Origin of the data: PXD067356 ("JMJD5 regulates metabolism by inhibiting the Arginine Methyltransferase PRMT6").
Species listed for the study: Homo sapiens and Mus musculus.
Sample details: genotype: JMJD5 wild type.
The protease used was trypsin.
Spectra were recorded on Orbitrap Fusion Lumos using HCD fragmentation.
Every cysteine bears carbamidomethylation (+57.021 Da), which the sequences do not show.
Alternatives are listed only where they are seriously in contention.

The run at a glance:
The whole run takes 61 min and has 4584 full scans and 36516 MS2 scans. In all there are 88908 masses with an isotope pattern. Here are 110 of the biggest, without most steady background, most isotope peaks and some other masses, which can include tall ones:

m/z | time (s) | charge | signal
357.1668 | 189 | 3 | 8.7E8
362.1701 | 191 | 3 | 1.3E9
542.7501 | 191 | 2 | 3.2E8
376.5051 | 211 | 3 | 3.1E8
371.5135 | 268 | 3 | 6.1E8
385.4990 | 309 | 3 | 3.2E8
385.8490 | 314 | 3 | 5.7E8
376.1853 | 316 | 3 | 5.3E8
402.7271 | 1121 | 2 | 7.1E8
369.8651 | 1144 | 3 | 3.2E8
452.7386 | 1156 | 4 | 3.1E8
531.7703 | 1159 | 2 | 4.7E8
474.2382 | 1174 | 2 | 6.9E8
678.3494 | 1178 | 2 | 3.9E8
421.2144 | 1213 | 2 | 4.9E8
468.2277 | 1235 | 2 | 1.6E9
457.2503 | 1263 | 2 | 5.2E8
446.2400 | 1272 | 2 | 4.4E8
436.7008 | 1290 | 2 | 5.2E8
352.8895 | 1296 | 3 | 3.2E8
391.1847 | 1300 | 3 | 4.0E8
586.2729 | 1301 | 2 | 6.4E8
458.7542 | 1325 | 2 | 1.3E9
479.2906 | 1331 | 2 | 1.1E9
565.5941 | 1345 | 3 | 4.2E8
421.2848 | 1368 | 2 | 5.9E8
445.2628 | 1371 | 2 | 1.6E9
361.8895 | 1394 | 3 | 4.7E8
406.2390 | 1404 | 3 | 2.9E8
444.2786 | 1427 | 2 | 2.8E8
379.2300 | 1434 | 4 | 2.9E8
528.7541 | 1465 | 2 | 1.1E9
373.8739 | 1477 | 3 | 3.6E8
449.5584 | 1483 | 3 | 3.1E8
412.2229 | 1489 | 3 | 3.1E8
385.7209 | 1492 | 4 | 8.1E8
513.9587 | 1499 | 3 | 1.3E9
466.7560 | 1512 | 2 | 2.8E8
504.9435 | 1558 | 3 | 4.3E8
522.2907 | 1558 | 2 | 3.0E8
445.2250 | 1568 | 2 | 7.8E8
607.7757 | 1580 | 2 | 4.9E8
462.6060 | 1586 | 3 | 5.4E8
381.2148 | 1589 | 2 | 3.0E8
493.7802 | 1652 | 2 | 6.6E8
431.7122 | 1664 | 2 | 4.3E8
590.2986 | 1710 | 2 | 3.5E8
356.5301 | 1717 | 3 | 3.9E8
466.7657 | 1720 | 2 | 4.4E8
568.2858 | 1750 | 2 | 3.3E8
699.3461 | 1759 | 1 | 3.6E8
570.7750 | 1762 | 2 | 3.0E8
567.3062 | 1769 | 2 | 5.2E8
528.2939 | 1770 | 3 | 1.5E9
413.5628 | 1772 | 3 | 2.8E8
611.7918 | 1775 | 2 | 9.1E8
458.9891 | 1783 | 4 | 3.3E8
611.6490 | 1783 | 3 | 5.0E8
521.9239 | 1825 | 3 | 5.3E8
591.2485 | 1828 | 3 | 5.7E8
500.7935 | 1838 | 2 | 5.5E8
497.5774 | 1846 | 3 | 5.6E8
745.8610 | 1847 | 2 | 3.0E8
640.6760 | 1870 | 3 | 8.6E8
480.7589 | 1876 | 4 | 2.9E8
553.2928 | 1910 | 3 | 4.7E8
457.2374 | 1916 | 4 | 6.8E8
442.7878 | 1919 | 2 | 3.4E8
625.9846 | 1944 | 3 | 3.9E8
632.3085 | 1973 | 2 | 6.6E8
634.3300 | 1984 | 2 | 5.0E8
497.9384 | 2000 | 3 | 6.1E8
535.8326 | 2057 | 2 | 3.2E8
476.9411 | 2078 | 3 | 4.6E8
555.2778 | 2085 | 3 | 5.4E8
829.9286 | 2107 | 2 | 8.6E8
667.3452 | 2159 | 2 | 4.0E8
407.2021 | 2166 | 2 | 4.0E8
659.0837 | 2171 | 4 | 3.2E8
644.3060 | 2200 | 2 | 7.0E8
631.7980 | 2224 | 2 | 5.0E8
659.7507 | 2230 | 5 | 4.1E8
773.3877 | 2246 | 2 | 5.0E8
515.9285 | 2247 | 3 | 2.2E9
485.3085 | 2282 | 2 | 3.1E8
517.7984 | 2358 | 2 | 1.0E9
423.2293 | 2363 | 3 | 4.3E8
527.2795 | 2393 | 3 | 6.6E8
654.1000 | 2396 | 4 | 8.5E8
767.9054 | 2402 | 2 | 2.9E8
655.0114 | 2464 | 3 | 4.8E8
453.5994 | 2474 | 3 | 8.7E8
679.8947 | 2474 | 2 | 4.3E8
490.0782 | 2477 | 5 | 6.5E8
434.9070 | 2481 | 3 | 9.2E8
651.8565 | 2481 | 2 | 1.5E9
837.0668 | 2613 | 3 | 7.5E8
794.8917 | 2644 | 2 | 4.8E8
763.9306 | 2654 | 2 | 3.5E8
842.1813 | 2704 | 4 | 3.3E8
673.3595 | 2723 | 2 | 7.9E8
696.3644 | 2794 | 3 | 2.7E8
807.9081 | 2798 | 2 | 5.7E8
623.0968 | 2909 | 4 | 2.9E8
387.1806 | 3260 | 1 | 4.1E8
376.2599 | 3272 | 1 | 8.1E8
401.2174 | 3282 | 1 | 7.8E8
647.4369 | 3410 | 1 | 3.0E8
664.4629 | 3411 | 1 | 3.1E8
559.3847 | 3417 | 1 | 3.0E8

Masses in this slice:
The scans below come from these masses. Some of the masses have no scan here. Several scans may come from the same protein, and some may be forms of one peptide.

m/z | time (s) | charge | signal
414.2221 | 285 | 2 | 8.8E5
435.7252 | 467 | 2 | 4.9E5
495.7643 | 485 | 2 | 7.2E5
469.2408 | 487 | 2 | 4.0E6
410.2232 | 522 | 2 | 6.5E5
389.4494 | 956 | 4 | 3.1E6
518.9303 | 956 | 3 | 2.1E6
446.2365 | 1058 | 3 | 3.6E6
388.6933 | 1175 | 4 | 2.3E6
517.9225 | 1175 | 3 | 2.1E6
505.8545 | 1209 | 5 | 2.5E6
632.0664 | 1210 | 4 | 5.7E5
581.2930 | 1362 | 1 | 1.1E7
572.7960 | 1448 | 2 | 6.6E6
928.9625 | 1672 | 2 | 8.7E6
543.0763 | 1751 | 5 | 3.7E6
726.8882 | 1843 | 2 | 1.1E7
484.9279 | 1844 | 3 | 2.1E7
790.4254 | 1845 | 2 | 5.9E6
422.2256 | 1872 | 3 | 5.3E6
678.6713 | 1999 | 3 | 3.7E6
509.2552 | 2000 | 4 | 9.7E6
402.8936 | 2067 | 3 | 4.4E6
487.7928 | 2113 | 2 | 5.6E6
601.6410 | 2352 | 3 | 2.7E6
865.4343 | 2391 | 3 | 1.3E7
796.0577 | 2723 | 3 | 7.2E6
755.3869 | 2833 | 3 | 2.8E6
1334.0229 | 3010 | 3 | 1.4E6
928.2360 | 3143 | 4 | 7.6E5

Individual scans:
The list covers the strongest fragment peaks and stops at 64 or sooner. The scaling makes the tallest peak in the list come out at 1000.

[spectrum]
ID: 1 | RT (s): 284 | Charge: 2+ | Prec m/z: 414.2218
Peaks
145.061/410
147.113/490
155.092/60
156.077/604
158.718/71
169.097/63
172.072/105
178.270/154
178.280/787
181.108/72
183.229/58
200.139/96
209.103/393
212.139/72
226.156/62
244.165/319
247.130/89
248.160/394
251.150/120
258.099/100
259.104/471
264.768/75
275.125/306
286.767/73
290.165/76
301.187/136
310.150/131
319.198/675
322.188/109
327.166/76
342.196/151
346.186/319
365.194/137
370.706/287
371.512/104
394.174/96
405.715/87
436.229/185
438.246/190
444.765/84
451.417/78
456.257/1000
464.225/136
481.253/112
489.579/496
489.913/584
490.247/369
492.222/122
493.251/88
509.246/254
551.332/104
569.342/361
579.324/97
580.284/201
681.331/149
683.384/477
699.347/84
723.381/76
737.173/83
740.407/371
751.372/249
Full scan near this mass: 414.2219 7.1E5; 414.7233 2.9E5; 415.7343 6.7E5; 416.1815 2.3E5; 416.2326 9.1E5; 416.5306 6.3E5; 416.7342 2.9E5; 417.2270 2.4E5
Assigned peaks:
y1 +K 147.113
y2 +T 248.160
y3 +A 319.198
y4 +H 456.257
y5 +I 569.342
y6 +N 683.384
y6^2 342.196
y7 +G 740.407
y7^2 370.706
b2 +SG 145.061
b3 +N 259.104
b5 +IH 509.246
b6 +A 580.284
b7 +T 681.331
y3-H2O 301.187
y4-H2O 438.246
y5-H2O 551.332
y7-NH3 723.381
b5-NH3 492.222
a5 481.253
internal-GN 172.072
internal-HA-CO 181.108
internal-HA 209.103
internal-IH 251.150
internal-HAT 310.150
internal-IHA 322.188
internal-NIH 365.194
internal-NIHA 436.229
Suggested sequence: SGNIHATK, secure
Source protein: Cadherin-11 (CDH11, P55287)

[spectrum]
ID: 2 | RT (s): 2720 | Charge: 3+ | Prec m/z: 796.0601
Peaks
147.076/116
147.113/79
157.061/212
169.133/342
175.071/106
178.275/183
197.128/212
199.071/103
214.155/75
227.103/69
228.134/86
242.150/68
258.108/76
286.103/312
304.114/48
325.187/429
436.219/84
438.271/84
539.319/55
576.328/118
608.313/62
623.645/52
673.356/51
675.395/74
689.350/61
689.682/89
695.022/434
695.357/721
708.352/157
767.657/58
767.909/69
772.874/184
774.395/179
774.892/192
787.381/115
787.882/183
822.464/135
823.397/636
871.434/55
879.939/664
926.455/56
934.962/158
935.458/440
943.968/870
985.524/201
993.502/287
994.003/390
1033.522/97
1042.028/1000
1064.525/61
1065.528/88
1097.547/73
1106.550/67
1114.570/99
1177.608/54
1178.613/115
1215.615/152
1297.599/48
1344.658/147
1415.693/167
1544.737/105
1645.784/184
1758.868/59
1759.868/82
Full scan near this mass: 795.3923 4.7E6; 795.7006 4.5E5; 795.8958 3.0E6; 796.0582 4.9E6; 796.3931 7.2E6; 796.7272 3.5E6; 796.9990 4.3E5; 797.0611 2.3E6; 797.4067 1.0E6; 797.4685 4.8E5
Assigned peaks:
y1 +K 147.113
y4 +RCI 576.328
y5 +V 675.395
y6 +F 822.464
y7 +Y 985.524
y8 +E 1114.570
y9 +T 1215.615
y9^2 608.313
y10 +E 1344.658
y11 +A 1415.693
y11^2 708.352
y12 +E 1544.737
y12^2 772.874
y13 +T 1645.784
y13^2 823.397
y14 +L 1758.868
y14^2 879.939
y15^2 +Q 943.968
y16^2 +V 993.502
y17^2 +P 1042.028
y17^3 695.022
y18^2 +E 1106.550
b2 +SS 175.071
b3 +E 304.114
y8-NH3 1097.547
y14-NH3^2 871.434
y15-H2O^2 934.962
y15-NH3^2 935.458
y17-NH3^2 1033.522
b2-H2O 157.061
b3-H2O 286.103
a2 147.076
internal-PV-CO 169.133
internal-PV 197.128
internal-QL-CO 214.155
internal-EP 227.103
internal-VQ 228.134
internal-QL 242.150
internal-PVQ 325.187
internal-PVQL 438.271
internal-PVQLT 539.319
y17^3 M+1 695.357
y16^2 M+1 994.003
y14 M+1 1759.868
Suggested sequence: SSEPVQLTEAETEYFVRCIK, secure
Source protein: Coatomer subunit gamma-2 (COPG2, Q9UBF2)

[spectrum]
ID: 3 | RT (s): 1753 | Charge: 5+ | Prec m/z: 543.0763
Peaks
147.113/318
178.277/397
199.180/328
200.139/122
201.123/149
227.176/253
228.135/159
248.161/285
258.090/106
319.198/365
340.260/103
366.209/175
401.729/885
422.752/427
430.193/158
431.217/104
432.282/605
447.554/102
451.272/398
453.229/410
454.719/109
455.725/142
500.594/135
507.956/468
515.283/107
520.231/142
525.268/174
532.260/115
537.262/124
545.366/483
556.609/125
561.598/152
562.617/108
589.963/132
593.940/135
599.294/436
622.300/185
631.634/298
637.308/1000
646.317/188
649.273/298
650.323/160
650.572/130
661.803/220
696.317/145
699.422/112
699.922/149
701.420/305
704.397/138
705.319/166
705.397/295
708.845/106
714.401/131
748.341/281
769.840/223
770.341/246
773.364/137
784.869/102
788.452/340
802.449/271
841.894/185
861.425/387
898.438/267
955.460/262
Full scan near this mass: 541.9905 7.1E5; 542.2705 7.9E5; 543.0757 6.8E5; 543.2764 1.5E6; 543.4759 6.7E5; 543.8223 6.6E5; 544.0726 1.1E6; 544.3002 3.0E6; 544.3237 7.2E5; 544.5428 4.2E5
Assigned peaks:
y1 +K 147.113
y2 +T 248.161
y3 +A 319.198
y4 +I 432.282
y5 +I 545.366
y6 +C 705.397
y7 +P 802.449
y7^2 401.729
b2 +IN 228.135
b14^3 556.609
b15^2 +Q 898.438
b15^3 599.294
b16^2 +N 955.460
b16^3 637.308
a2 200.139
Suggested sequence: INHEGEVNRARYMPQNPCIIATK, secure
Source protein: Histone-binding protein RBBP4 (RBBP4, Q09028)

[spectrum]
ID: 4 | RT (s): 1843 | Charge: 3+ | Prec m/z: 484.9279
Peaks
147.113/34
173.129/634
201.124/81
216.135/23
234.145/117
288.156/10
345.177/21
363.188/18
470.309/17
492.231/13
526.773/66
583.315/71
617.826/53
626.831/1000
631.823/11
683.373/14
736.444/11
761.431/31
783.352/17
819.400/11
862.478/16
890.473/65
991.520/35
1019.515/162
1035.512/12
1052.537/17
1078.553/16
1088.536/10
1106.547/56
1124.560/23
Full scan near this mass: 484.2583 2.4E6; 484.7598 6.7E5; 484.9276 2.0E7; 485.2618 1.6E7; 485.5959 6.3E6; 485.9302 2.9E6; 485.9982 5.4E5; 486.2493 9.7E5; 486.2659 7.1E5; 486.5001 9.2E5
Assigned peaks:
y1 +K 147.113
y2 +S 234.145
y3 +E 363.188
y4 +E 492.231
y6 +YQ 783.352
y8 +LR 1052.537
y8^2 526.773
y9^2 +L 583.315
y10^2 +S 626.831
y11^2 +I 683.373
b2 +SI 201.124
b3 +S 288.156
y2-H2O 216.135
y3-H2O 345.177
y8-NH3 1035.512
y10-H2O^2 617.826
a2 173.129
internal-SLLR 470.309
Suggested sequence: SISLLRYQEESK, secure
Source protein: Cleavage and polyadenylation specificity factor subunit 1 (CPSF1, Q10570)

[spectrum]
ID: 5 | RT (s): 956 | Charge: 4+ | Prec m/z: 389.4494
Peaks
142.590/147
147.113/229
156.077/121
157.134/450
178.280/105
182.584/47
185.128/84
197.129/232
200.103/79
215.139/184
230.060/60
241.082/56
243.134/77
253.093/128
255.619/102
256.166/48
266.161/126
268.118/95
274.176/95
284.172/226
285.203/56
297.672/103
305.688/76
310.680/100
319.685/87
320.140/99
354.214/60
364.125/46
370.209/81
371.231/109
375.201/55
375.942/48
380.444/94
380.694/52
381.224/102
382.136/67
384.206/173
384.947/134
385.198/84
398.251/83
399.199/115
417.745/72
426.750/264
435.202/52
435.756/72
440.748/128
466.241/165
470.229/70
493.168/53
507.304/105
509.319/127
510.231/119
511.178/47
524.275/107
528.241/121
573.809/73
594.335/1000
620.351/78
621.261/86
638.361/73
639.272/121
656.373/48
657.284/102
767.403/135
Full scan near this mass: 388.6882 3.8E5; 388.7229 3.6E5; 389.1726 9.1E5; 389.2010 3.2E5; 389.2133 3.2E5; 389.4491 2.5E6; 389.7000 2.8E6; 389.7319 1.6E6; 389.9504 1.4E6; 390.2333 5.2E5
Assigned peaks:
y1 +K 147.113
y2 +H 284.172
y2^2 142.590
y3 +D 399.199
y3^2 200.103
y4 +E 528.241
y5 +E 657.284
b2 +EI 243.134
b5 +RKE 656.373
b11^3 470.229
y2-H2O 266.161
y4-H2O 510.231
y4-H2O^2 255.619
y5-H2O 639.272
y5-H2O^2 320.140
b3-H2O 381.224
b4-H2O 509.319
b5-H2O 638.361
b5-H2O^2 319.685
b6-H2O 767.403
b6-H2O^2 384.206
b7-H2O^2 440.748
a2 215.139
prec-H2O^4 384.947
internal-EDH-H2O 364.125
internal-EDH 382.136
internal-EEDH 511.178
prec-H2O^4 M+1 385.198
Suggested sequence: EIRKEELEEDHK, secure
Source protein: HMG box transcription factor BBX (BBX, Q8WY36)

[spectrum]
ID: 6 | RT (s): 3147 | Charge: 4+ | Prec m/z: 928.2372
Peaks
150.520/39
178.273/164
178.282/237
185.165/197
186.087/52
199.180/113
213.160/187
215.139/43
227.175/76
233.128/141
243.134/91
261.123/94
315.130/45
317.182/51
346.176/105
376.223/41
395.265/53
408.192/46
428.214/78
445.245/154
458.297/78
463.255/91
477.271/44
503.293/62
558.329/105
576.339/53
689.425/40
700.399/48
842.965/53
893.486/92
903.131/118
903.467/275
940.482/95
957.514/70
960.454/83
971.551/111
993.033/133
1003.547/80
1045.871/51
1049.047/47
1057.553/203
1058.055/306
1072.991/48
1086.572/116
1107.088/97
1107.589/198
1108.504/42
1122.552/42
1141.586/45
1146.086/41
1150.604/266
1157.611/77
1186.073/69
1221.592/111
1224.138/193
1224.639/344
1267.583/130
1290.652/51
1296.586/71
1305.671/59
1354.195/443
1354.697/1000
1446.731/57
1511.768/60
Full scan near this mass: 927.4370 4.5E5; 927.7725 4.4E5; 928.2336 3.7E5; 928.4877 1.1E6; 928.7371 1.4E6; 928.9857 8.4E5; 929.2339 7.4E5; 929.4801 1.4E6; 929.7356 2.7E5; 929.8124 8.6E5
Assigned peaks:
y4 503.293
y8 960.454
y15^2 842.965
y16^2 +T 893.486
y17^2 +Q 957.514
y18^2 +A 993.033
y19^2 +E 1057.553
y20^2 +V 1107.088
y21^2 +S 1150.604
y22^2 +F 1224.138
y23^2 +Y 1305.671
y24^2 +P 1354.195
y24^3 903.131
y26^2 +GQ 1446.731
b2 +LV 213.160
b3 +Y 376.223
b4 +S 463.255
b5 +I 576.339
b6 +L 689.425
b9 +EGQ 1003.547
y19-NH3^2 1049.047
b4-H2O 445.245
b5-H2O 558.329
b22-NH3^2 1224.639
a2 185.165
internal-GQ 186.087
internal-IL-CO 199.180
internal-LE-CO 215.139
internal-IL 227.175
internal-PY-CO 233.128
internal-LE 243.134
internal-PY 261.123
internal-EGQ 315.130
internal-PYF 408.192
internal-LEGQ 428.214
internal-YSIL 477.271
y24^3 M+1 903.467
y19^2 M+1 1058.055
y20^2 M+1 1107.589
y24^2 M+1 1354.697
Suggested sequence: LVYSILEGQPYFSVEAQTGIIRTALPNMDREAK, secure
Source protein: Cadherin-11 (CDH11, P55287)

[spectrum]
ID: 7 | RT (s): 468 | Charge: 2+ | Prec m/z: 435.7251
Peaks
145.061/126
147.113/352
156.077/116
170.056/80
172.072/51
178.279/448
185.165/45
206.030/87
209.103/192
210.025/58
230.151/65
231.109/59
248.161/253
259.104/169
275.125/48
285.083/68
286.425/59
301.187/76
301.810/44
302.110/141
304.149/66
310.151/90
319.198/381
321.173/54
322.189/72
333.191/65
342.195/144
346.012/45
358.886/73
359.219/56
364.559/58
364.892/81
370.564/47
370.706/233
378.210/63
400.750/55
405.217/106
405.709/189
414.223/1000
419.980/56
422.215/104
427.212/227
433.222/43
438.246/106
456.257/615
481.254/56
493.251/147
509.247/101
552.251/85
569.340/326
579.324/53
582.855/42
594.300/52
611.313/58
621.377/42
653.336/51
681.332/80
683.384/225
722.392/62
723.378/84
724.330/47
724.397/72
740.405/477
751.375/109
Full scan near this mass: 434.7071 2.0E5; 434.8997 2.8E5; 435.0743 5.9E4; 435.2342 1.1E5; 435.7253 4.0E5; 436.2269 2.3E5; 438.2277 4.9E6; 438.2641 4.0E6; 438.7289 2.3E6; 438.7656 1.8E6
Relative to scan 1, the neutral mass is about 43.01 Da heavier. Recurring here: scan 1's y2, y3, y4, y5, y6, y6^2, y7 and y7^2. Shifted by that mass: that scan's b3 to 302.110, b5 to 552.251.
Assigned peaks:
y1 +K 147.113
y2 +T 248.161
y3 +A 319.198
y4 +H 456.257
y5 +I 569.340
y6 +N 683.384
y6^2 342.195
y7 +G 740.405
y7^2 370.706
b3 +(carb)-SGN 302.110
b5 +IH 552.251
y2-H2O 230.151
y3-H2O 301.187
y4-H2O 438.246
y6-H2O^2 333.191
y7-H2O 722.392
y7-NH3 723.378
b2-H2O 170.056
b3-NH3 285.083
prec-NH3^2 427.212
internal-GN 172.072
internal-HA 209.103
internal-HAT 310.151
internal-IHA 322.189
internal-GNIH 422.215
Suggested sequence: (carb)-SGNIHATK, probable
Source protein: Cadherin-11 (CDH11, P55287)

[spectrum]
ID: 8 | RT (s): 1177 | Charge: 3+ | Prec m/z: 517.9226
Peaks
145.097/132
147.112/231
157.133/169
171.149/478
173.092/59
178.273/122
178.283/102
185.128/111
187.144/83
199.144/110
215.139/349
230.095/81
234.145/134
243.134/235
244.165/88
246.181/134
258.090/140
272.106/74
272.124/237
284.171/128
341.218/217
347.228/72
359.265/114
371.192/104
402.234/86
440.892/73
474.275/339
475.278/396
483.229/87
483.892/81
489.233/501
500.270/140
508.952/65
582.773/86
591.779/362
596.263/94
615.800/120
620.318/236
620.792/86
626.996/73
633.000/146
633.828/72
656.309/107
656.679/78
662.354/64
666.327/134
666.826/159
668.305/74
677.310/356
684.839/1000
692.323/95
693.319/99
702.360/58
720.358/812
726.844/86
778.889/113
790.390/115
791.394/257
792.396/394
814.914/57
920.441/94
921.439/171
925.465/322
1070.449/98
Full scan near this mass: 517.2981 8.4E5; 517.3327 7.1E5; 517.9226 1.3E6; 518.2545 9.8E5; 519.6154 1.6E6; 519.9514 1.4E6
Assigned peaks:
y1 +K 147.112
y2 +H 284.171
y7 925.465
y9^2 +PC 591.779
y11^2 +GN 677.310
y12^2 +V 726.844
b2 +VV 199.144
y9-H2O^2 582.773
y11-H2O^2 668.305
a2 171.149
Suggested sequence: VVGNPCPICRDHK, secure
Source protein: Small ribosomal subunit protein mS40 (MRPS18B, Q9Y676)

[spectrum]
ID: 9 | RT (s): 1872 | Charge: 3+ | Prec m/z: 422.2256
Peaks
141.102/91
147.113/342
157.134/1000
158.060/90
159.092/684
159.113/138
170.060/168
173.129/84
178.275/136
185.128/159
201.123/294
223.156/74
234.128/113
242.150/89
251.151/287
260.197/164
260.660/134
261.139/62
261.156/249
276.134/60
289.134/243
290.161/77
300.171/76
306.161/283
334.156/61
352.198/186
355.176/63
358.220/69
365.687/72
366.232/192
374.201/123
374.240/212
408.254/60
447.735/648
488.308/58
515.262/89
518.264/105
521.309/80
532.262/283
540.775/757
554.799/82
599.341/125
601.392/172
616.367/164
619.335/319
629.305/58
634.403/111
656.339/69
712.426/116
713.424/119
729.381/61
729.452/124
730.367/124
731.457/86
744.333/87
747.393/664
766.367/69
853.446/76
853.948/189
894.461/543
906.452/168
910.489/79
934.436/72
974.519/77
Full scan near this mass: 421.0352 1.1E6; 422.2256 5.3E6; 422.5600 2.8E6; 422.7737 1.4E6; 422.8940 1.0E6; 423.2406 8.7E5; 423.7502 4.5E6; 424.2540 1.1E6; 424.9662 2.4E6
Assigned peaks:
y1 +K 147.113
y5 619.335
y6 +Q 747.393
y6^2 374.201
y7 +F 894.461
y7^2 447.735
y8^2 +W 540.775
b2 +AL 185.128
y6-NH3 730.367
y6-NH3^2 365.687
y8-NH3^2 532.262
b5-NH3 629.305
a2 157.134
internal-FQ 276.134
internal-LW 300.171
internal-WF-CO 306.161
internal-WF 334.156
immonium W 159.092
Suggested sequence: ALWFQGRCVK, secure
Source protein: Matrin-3 (MATR3, P43243)

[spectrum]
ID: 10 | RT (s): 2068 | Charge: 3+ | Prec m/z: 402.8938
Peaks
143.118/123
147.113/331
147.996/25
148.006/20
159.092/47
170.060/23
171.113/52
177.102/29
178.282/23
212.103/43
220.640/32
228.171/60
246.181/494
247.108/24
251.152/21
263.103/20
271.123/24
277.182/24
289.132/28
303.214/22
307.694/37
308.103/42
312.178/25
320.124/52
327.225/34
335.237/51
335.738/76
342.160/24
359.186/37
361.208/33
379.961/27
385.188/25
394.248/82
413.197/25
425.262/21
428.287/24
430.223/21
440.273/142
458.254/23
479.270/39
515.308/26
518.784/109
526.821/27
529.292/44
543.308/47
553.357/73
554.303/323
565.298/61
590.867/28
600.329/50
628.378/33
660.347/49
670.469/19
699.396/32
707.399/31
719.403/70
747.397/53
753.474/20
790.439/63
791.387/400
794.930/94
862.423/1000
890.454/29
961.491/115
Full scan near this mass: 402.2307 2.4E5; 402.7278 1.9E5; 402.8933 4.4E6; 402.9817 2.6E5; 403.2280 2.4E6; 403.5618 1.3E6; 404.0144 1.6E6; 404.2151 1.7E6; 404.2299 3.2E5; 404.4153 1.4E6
Assigned peaks:
y1 +K 147.113
y2 +V 246.181
y3 +D 361.208
y5 +GF 565.298
y9^2 518.784
y10^2 +A 554.303
b2 +VA 171.113
b4 +MR 458.254
b5 +A 529.292
b7 +LG 699.396
b9 +FD 961.491
y2-H2O 228.171
a2 143.118
internal-GFD 320.124
internal-AMR 359.186
internal-AMRA 430.223
Suggested sequence: VAMRALGFDVK, secure
Source protein: Centrin-3 (CETN3, O15182)

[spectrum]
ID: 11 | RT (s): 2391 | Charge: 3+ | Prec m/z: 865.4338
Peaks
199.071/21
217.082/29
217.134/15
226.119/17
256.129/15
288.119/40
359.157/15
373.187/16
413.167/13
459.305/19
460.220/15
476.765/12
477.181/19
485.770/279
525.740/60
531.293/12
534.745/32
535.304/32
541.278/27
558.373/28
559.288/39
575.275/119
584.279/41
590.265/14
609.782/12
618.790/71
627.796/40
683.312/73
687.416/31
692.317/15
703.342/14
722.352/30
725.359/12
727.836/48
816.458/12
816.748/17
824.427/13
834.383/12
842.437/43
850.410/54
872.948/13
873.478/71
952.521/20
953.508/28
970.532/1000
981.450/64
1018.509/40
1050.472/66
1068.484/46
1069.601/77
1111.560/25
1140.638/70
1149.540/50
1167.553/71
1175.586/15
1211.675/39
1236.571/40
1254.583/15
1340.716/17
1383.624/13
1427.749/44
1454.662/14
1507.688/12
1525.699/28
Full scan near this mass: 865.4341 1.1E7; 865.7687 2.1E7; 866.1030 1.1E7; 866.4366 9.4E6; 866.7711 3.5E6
Assigned peaks:
y4 459.305
y5 +V 558.373
y6 +E 687.416
y7 +E 816.458
y8 +G 873.478
y9 +P 970.532
y9^2 485.770
y10 +V 1069.601
y10^2 535.304
y11 +A 1140.638
y12 +A 1211.675
y13 +E 1340.716
y14 +S 1427.749
y17^2 +MSV 872.948
y19^2 +YQ 1018.509
y21^2 +SV 1111.560
y22^2 +Q 1175.586
b3 +PFQ 373.187
b4 +S 460.220
b5 +V 559.288
b6 +Y 722.352
b7 +Q 850.410
b8 +M 981.450
b9 +S 1068.484
b10 +V 1167.553
b11 +S 1254.583
b12 +E 1383.624
b13 +A 1454.662
b14 +A 1525.699
y9-H2O 952.521
y9-NH3 953.508
y9-H2O^2 476.765
b5-H2O 541.278
b9-H2O 1050.472
b10-H2O 1149.540
b11-H2O 1236.571
b14-H2O 1507.688
a2 217.134
a5 531.293
internal-SE-H2O 199.071
internal-SE 217.082
internal-SEA 288.119
internal-SEAA 359.157
internal-PGEE 413.167
Suggested sequence: PFQSVYQMSVSEAAVPGEEVGRVK, outside chance; FPQSVYQMSVSEAAVPGEEVGRVK, outside chance
Two adjacent residues could be the other way round.

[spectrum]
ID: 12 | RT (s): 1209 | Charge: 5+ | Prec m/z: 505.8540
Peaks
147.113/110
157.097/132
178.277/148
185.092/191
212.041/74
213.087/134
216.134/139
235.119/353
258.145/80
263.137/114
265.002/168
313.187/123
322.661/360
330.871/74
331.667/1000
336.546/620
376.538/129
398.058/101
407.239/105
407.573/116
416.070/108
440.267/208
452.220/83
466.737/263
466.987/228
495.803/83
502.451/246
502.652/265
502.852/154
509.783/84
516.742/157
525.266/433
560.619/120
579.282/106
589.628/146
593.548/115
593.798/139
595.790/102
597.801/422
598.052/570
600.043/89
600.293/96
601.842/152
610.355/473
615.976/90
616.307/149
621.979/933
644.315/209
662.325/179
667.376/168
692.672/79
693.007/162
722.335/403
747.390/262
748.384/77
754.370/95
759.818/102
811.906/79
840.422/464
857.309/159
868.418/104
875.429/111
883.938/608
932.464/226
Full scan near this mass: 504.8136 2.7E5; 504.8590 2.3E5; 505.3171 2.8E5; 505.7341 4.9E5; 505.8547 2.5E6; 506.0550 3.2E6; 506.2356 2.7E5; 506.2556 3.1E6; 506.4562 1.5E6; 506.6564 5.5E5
Assigned peaks:
y1 +K 147.113
y8^3 336.546
y10^2 +PD 610.355
y10^3 407.239
y11^2 +N 667.376
y12^2 +C 747.390
y13^2 +E 811.906
y14^2 +G 840.422
y14^3 560.619
y15^2 +S 883.938
y15^3 589.628
y16^2 +P 932.464
y16^3 621.979
y18^3 +PD 692.672
b2 +HP 235.119
b6 662.325
b6^2 331.667
b9^2 +PSG 452.220
b10^2 +E 516.742
b14^2 759.818
y2-NH3 258.145
y8-NH3^2 495.803
y10-NH3^2 601.842
y15-NH3^2 875.429
b6-H2O 644.315
b6-H2O^2 322.661
prec-NH3^5 502.451
internal-PS-CO 157.097
internal-PS 185.092
internal-PD 213.087
internal-SK 216.134
internal-PSK 313.187
internal-PSKPD 525.266
y10^3 M+1 407.573
prec-NH3^5 M+1 502.652
prec-NH3^5 M+2 502.852
y18^3 M+1 693.007
Suggested sequence: HPSKPDPSGECNPDLRLRGHQK, secure
Source protein: Histone-binding protein RBBP4 (RBBP4, Q09028)

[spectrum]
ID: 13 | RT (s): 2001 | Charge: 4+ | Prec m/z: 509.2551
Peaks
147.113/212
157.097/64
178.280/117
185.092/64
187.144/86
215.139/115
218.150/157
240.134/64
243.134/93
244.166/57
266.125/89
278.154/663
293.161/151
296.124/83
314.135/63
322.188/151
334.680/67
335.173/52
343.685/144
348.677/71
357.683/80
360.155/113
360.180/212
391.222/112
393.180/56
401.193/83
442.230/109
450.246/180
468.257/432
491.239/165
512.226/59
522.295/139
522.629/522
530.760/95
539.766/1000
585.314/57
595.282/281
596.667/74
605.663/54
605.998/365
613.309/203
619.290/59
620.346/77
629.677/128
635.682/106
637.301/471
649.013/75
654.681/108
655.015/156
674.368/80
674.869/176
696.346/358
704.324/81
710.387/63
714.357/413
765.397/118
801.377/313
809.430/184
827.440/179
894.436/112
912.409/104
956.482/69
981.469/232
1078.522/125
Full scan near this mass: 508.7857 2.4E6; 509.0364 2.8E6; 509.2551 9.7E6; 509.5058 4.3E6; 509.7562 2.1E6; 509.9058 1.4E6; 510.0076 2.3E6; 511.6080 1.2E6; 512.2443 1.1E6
Assigned peaks:
y1 +K 147.113
y2 +M 278.154
y3 +D 393.180
y5 +PF 637.301
y6 +K 765.397
y7 +E 894.436
y8 +S 981.469
y8^2 491.239
y9 +P 1078.522
y9^2 539.766
y9^3 360.180
b3 +ALH 322.188
b4 +Q 450.246
b5 +Y 613.309
b6 +T 714.357
b6^2 357.683
b7 +L 827.440
b8 +E 956.482
y5-H2O 619.290
y9-H2O^2 530.760
y10-H2O^2 595.282
b6-H2O 696.346
b6-H2O^2 348.677
b7-H2O 809.430
a5 585.314
internal-PS-CO 157.097
internal-PS 185.092
internal-TL-CO 187.144
internal-TL 215.139
internal-LE 243.134
internal-HQ 266.125
internal-EPS-H2O 296.124
internal-EPS 314.135
internal-PFD 360.155
internal-PSEK 442.230
Suggested sequence: ALHQYTLEPSEKPFDMK, secure
Source protein: Coatomer subunit gamma-2 (COPG2, Q9UBF2)

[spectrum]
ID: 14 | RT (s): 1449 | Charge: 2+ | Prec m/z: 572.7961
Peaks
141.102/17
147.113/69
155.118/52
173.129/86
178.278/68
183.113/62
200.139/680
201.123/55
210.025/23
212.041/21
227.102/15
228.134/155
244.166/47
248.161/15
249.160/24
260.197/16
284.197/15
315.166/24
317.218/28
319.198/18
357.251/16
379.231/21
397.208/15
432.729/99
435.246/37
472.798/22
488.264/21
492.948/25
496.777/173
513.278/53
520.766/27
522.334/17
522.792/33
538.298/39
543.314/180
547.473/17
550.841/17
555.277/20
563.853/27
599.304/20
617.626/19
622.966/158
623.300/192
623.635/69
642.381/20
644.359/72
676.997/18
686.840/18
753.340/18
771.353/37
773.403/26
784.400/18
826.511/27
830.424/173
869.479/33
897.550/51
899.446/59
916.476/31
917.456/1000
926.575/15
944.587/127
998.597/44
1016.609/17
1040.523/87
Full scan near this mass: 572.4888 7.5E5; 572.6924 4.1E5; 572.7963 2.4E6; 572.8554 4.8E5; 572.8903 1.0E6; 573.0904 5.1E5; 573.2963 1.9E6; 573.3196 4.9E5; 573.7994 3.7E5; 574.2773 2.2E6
Assigned peaks:
y1 +K 147.113
y2 +I 260.197
y3 +G 317.218
y5 +PE 543.314
y6 +T 644.359
y7 +E 773.403
y8 +G 830.424
y9 +S 917.456
b2 +NI 228.134
b3 +S 315.166
y9-H2O 899.446
a2 200.139
internal-IS-CO 173.129
internal-IS-H2O 183.113
internal-IS 201.123
internal-PE 227.102
internal-PEGI 397.208
Suggested sequence: NISGETPEGIK, secure
Source protein: HMG box transcription factor BBX (BBX, Q8WY36)

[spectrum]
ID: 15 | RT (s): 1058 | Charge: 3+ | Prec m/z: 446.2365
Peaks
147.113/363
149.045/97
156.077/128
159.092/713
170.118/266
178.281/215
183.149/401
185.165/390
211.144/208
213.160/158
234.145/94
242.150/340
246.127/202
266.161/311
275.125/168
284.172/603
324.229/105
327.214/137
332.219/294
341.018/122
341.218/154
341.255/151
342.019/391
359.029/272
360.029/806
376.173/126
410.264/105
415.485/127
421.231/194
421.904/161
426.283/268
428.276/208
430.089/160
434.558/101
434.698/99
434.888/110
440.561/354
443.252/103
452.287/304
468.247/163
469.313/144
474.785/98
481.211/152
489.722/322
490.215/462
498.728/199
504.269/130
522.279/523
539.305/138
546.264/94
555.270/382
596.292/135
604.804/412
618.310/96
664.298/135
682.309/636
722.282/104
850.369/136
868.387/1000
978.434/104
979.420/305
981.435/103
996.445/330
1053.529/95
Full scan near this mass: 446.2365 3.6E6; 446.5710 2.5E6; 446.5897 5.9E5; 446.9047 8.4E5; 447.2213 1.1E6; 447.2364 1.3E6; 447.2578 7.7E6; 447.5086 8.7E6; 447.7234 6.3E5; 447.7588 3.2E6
Assigned peaks:
y1 +K 147.113
y2 +H 284.172
y3 +H 421.231
y4 +T 522.279
y5 +C 682.309
y6 +W 868.387
y6^2 434.698
y7 +Q 996.445
y7^2 498.728
y8^2 +I 555.270
y9^2 +V 604.804
b3 +KVI 341.255
b4 +Q 469.313
b8 1053.529
y2-H2O 266.161
y4-H2O 504.269
y5-H2O 664.298
y7-H2O 978.434
y7-NH3 979.420
y7-H2O^2 489.722
y7-NH3^2 490.215
y8-H2O^2 546.264
y9-NH3^2 596.292
b2-NH3 211.144
b3-NH3 324.229
b4-NH3 452.287
prec-NH3^3 440.561
internal-VI-CO 185.165
internal-VI 213.160
internal-IQ 242.150
internal-HH 275.125
internal-VIQ 341.218
internal-THH 376.173
immonium W 159.092
Suggested sequence: KVIQWCTHHK, secure
Source protein: S-phase kinase-associated protein 1 (SKP1, P63208)

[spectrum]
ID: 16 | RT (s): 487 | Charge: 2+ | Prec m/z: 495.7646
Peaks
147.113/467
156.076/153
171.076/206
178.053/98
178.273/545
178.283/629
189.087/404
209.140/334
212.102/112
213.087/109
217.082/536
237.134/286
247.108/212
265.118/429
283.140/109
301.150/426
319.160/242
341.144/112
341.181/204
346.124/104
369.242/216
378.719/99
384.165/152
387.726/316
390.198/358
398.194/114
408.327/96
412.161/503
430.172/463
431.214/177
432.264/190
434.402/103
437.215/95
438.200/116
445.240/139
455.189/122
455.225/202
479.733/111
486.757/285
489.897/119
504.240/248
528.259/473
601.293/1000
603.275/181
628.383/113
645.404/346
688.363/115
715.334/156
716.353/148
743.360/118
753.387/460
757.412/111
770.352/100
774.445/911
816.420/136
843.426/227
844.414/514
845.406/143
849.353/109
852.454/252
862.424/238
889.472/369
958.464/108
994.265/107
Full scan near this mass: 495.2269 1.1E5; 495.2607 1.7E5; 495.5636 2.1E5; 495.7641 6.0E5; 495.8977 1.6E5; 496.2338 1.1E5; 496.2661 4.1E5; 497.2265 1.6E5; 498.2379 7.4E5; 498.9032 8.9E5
Assigned peaks:
y1 +K 147.113
y5 645.404
y6 +E 774.445
y6^2 387.726
y7 +D 889.472
y7^2 445.240
b2 +TD 217.082
b3 +E 346.124
b5 +TR 603.275
b6 +L 716.353
b7 +Q 844.414
y5-NH3 628.383
y6-NH3 757.412
y6-H2O^2 378.719
a2 189.087
a6 688.363
a7 816.420
prec-H2O^2 486.757
Suggested sequence: TDETRLQK, secure
Source protein: HMG box transcription factor BBX (BBX, Q8WY36)

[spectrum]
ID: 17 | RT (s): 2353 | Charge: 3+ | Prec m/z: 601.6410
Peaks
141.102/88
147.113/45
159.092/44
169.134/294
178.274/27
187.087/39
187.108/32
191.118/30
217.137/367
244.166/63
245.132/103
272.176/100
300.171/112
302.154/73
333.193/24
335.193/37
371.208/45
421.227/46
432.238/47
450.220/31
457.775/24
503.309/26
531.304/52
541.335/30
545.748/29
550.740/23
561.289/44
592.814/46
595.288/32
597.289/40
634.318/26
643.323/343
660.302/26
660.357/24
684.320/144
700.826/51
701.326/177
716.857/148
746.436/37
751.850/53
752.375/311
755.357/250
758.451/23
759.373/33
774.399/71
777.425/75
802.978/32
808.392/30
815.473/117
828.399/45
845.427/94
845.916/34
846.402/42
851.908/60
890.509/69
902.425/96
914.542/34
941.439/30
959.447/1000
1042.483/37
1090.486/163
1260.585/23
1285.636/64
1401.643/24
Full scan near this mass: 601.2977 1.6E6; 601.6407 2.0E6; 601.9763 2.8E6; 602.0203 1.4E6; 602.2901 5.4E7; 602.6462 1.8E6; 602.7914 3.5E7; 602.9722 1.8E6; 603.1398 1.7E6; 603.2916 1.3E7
Assigned peaks:
y1 +K 147.113
y2 +P 244.166
y5 +LPS 541.335
y12 1285.636
y12^2 643.323
y13^2 +F 716.857
y14^2 +A 752.375
b2 +LW 300.171
b3 +A 371.208
y12-H2O^2 634.318
a2 272.176
immonium W 159.092
Suggested sequence: LWAFPSDSSRDLPSPK, probable
Source protein: HMG box transcription factor BBX (BBX, Q8WY36)
Probable co-eluting peptide: LMGFASFDSTK (2+), giving b2 245.132, b3 302.154, y3 335.193, y4 450.220, y5 597.289, y6 684.320, y7 755.357, y8 902.425, y9 959.447, y10 1090.486

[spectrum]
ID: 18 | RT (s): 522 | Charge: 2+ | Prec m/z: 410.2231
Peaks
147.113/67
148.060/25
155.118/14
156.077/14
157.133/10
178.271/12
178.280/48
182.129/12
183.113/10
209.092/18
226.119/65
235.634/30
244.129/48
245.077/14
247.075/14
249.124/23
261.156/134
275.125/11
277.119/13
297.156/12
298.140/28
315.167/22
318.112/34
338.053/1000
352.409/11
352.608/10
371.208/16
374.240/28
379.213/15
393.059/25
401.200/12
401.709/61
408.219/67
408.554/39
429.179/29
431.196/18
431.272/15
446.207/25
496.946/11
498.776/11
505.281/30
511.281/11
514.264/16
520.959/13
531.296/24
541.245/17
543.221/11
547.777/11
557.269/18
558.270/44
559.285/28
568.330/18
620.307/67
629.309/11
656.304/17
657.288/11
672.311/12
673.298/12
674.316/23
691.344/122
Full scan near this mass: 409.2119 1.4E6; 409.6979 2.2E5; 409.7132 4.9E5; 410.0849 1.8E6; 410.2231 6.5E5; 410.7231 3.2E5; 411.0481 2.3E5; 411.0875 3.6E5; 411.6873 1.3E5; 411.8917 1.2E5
Assigned peaks:
y1 +K 147.113
y2 +N 261.156
y3 +I 374.240
y4 +M 505.281
y5 +D 620.307
y6 +A 691.344
b3 +KAD 315.167
b4 +M 446.207
y2-NH3 244.129
y6-NH3 674.316
b2-H2O 182.129
b2-NH3 183.113
b3-H2O 297.156
b3-NH3 298.140
b4-NH3 429.179
b6-NH3 656.304
prec-NH3^2 401.709
internal-ADM 318.112
internal-ADMI 431.196
Suggested sequence: KADMINK, secure
Source protein: Serine/threonine-protein kinase greatwall (MASTL, Q96GX5)

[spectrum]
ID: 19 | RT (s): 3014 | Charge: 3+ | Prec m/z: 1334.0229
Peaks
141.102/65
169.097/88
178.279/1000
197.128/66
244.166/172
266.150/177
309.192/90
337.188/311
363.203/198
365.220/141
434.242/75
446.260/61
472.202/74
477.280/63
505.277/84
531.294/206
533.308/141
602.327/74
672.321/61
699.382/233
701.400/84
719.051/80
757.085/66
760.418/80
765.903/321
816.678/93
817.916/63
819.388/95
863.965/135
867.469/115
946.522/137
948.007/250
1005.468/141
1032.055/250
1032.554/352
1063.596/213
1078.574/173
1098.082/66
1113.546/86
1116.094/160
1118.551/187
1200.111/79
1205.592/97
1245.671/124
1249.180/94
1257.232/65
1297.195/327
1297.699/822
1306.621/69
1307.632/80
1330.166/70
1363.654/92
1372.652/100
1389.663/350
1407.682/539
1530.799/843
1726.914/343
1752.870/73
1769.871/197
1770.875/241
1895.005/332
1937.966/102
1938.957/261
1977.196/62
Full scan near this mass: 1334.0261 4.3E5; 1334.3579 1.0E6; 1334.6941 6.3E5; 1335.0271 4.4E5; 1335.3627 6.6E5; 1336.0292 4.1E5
Assigned peaks:
y2 +PK 244.166
y4 +TT 446.260
y7 +NTV 760.418
y9 +SV 946.522
y12 +GEL 1245.671
y15 +PST 1530.799
y15^2 765.903
y17 +PV 1726.914
y17^2 863.965
y19 +PA 1895.005
y19^2 948.007
y21^2 +PA 1032.055
y23^2 +PA 1116.094
y27^2 1297.195
b6 672.321
b7 +F 819.388
b8 +W 1005.468
b9 +L 1118.551
b10 +S 1205.592
b11 +T 1306.621
b12 +T 1407.682
b16 1769.871
b18 +PA 1937.966
b12-H2O 1389.663
internal-PA-CO 141.102
internal-PA 169.097
internal-PV 197.128
internal-PPA 266.150
internal-PAPA 337.188
internal-PPPA 363.203
internal-PAPV 365.220
internal-PPAPA 434.242
internal-PSTGE 472.202
internal-PAPAPA 505.277
internal-PPPAPA 531.294
internal-PAPAPV 533.308
y21^2 M+1 1032.554
y27^2 M+1 1297.699
b11 M+1 1307.632
b16 M+1 1770.875
Suggested sequence: KAEDLDFWLSTTPPPAPAPAPAPVPSTGELSVNTVTTPK, probable
Source protein: Isoform 5 of AP-3 complex subunit delta-1 (AP3D1, O14617-5)

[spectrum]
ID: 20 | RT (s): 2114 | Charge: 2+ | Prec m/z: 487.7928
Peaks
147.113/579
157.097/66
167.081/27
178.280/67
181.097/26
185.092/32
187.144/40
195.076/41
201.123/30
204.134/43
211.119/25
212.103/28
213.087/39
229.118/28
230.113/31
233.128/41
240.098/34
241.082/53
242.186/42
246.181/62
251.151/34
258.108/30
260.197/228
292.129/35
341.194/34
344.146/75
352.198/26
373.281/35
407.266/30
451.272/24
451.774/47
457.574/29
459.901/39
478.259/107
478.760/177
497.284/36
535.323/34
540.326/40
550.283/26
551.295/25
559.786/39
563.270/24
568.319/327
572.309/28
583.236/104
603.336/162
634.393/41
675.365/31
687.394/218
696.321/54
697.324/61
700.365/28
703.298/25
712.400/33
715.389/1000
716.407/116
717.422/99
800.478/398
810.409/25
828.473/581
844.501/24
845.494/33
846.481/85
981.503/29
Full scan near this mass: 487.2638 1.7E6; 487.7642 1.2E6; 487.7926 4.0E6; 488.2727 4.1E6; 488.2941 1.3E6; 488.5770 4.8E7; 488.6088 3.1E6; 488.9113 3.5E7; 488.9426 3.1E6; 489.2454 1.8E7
Assigned peaks:
y1 +K 147.113
y2 +L 260.197
y3 +F 407.266
y5 +GA 535.323
y6 +V 634.393
b2 +(ac)-AA 185.092
b3 +R 341.194
b5 +VG 497.284
b6 +A 568.319
b7 +F 715.389
b8 +L 828.473
y2-H2O 242.186
y8-NH3 844.501
b2-H2O 167.081
b6-NH3 551.295
a2 157.097
a6 540.326
a7 687.394
a8 800.478
Suggested sequence: (ac)-AARVGAFLK, secure
Source protein: NADH dehydrogenase [ubiquinone] 1 alpha subcomplex subunit 3 (NDUFA3, O95167)

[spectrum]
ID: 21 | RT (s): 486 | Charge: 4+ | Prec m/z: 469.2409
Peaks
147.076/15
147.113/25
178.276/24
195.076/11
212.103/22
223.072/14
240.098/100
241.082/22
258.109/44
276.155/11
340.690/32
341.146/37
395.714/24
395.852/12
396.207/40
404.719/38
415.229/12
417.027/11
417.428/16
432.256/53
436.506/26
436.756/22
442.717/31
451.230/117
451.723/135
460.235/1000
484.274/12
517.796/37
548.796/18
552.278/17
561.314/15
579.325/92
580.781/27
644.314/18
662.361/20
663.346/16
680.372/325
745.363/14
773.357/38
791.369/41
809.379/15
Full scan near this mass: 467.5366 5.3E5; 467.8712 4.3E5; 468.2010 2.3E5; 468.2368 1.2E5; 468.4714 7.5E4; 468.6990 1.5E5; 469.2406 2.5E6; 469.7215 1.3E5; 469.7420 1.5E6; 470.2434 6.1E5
Assigned peaks:
y1 +K 147.113
y3 +VW 432.256
y3-NH3 415.229
Suggested sequence: KTPDINSLWQSGDVWK, uncertain; ITPKM(ox)MFIMWFSGLR, outside chance
The fragments do not clearly separate these candidates.
Source protein: Sterile alpha motif domain-containing protein 9 (SAMD9, Q5K651), if the peptide is right

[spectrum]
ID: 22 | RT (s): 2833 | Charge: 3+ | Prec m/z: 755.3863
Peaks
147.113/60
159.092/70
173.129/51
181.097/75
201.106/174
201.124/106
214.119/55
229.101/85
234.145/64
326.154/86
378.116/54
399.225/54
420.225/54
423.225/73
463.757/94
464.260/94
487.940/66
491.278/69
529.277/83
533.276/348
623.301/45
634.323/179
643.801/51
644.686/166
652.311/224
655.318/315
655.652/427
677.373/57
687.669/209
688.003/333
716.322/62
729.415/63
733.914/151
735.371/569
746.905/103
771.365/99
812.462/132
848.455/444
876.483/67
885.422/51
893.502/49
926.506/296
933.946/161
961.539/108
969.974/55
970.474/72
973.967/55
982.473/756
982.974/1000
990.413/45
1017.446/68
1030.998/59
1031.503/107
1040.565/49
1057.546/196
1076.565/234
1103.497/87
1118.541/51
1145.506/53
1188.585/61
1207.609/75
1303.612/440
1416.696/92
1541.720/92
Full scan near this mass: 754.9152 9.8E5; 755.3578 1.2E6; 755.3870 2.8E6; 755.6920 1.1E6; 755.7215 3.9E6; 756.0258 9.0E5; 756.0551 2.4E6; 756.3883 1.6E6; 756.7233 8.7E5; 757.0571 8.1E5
Assigned peaks:
y1 +K 147.113
y5 533.276
y6 +T 634.323
y7 +T 735.371
y8 +L 848.455
y9 +I 961.539
y10 +D 1076.565
y11 +M 1207.609
b2 +VT 201.124
b7 812.462
b8 +N 926.506
b8^2 463.757
b9 +M 1057.546
b9^2 529.277
b10 +M 1188.585
b11 +D 1303.612
b11^2 652.311
b12 +I 1416.696
b11-NH3^2 643.801
a2 173.129
internal-MMD 378.116
b8^2 M+1 464.260
Suggested sequence: VTLNRDINMMDILTTPSMAK, secure
Source protein: Serine/threonine-protein kinase greatwall (MASTL, Q96GX5)

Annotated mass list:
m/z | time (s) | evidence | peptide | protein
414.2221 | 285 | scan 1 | SGNIHATK | CDH11
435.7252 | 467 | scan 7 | (carb)-SGNIHATK | CDH11
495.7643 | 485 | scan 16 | TDETRLQK | BBX
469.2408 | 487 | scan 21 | KTPDINSLWQSGDVWK (only a guess) | SAMD9, if the peptide is right
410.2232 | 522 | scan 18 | KADMINK | MASTL
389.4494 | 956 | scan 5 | EIRKEELEEDHK | BBX
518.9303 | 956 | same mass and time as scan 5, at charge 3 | EIRKEELEEDHK | BBX
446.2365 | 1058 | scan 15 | KVIQWCTHHK | SKP1
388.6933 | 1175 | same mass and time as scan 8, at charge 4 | VVGNPCPICRDHK | MRPS18B
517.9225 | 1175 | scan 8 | VVGNPCPICRDHK | MRPS18B
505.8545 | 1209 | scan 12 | HPSKPDPSGECNPDLRLRGHQK | RBBP4
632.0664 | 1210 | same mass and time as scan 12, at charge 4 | HPSKPDPSGECNPDLRLRGHQK | RBBP4
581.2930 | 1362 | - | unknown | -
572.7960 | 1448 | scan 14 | NISGETPEGIK | BBX
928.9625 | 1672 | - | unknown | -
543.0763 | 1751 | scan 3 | INHEGEVNRARYMPQNPCIIATK | RBBP4
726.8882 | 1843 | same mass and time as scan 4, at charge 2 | SISLLRYQEESK | CPSF1
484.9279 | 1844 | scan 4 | SISLLRYQEESK | CPSF1
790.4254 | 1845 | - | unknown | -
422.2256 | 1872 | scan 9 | ALWFQGRCVK | MATR3
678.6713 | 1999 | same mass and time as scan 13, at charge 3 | ALHQYTLEPSEKPFDMK | COPG2
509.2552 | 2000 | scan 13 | ALHQYTLEPSEKPFDMK | COPG2
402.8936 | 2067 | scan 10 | VAMRALGFDVK | CETN3
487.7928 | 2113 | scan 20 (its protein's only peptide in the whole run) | (ac)-AARVGAFLK | NDUFA3 (rests on one peptide)
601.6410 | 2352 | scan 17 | LWAFPSDSSRDLPSPK | BBX
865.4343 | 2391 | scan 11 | PFQSVYQMSVSEAAVPGEEVGRVK (only a guess) | -
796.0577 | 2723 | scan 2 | SSEPVQLTEAETEYFVRCIK | COPG2
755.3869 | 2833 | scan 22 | VTLNRDINMMDILTTPSMAK | MASTL
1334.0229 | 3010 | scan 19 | KAEDLDFWLSTTPPPAPAPAPAPVPSTGELSVNTVTTPK | AP3D1
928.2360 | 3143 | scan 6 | LVYSILEGQPYFSVEAQTGIIRTALPNMDREAK | CDH11

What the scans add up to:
- Scans 1, 6 and 7: 2 peptides of Cadherin-11 (CDH11, P55287). These scans cover residues 107-114 and 197-229 of its 796 residues.
- Scans 2 and 13: 2 peptides of Coatomer subunit gamma-2 (COPG2, Q9UBF2). These scans cover residues 561-577 and 630-649 of its 871 residues.
- Scans 3 and 12: 2 peptides of Histone-binding protein RBBP4 (RBBP4, Q09028). These scans cover residues 121-143 and 157-178 of its 425 residues.
- Scans 5, 14, 16 and 17: 4 peptides of HMG box transcription factor BBX (BBX, Q8WY36). These scans cover residues 170-185, 345-352, 391-402 and 563-573 of its 941 residues.
- Scans 18 and 22: 2 peptides of Serine/threonine-protein kinase greatwall (MASTL, Q96GX5). These scans cover residues 66-72 and 180-199 of its 879 residues.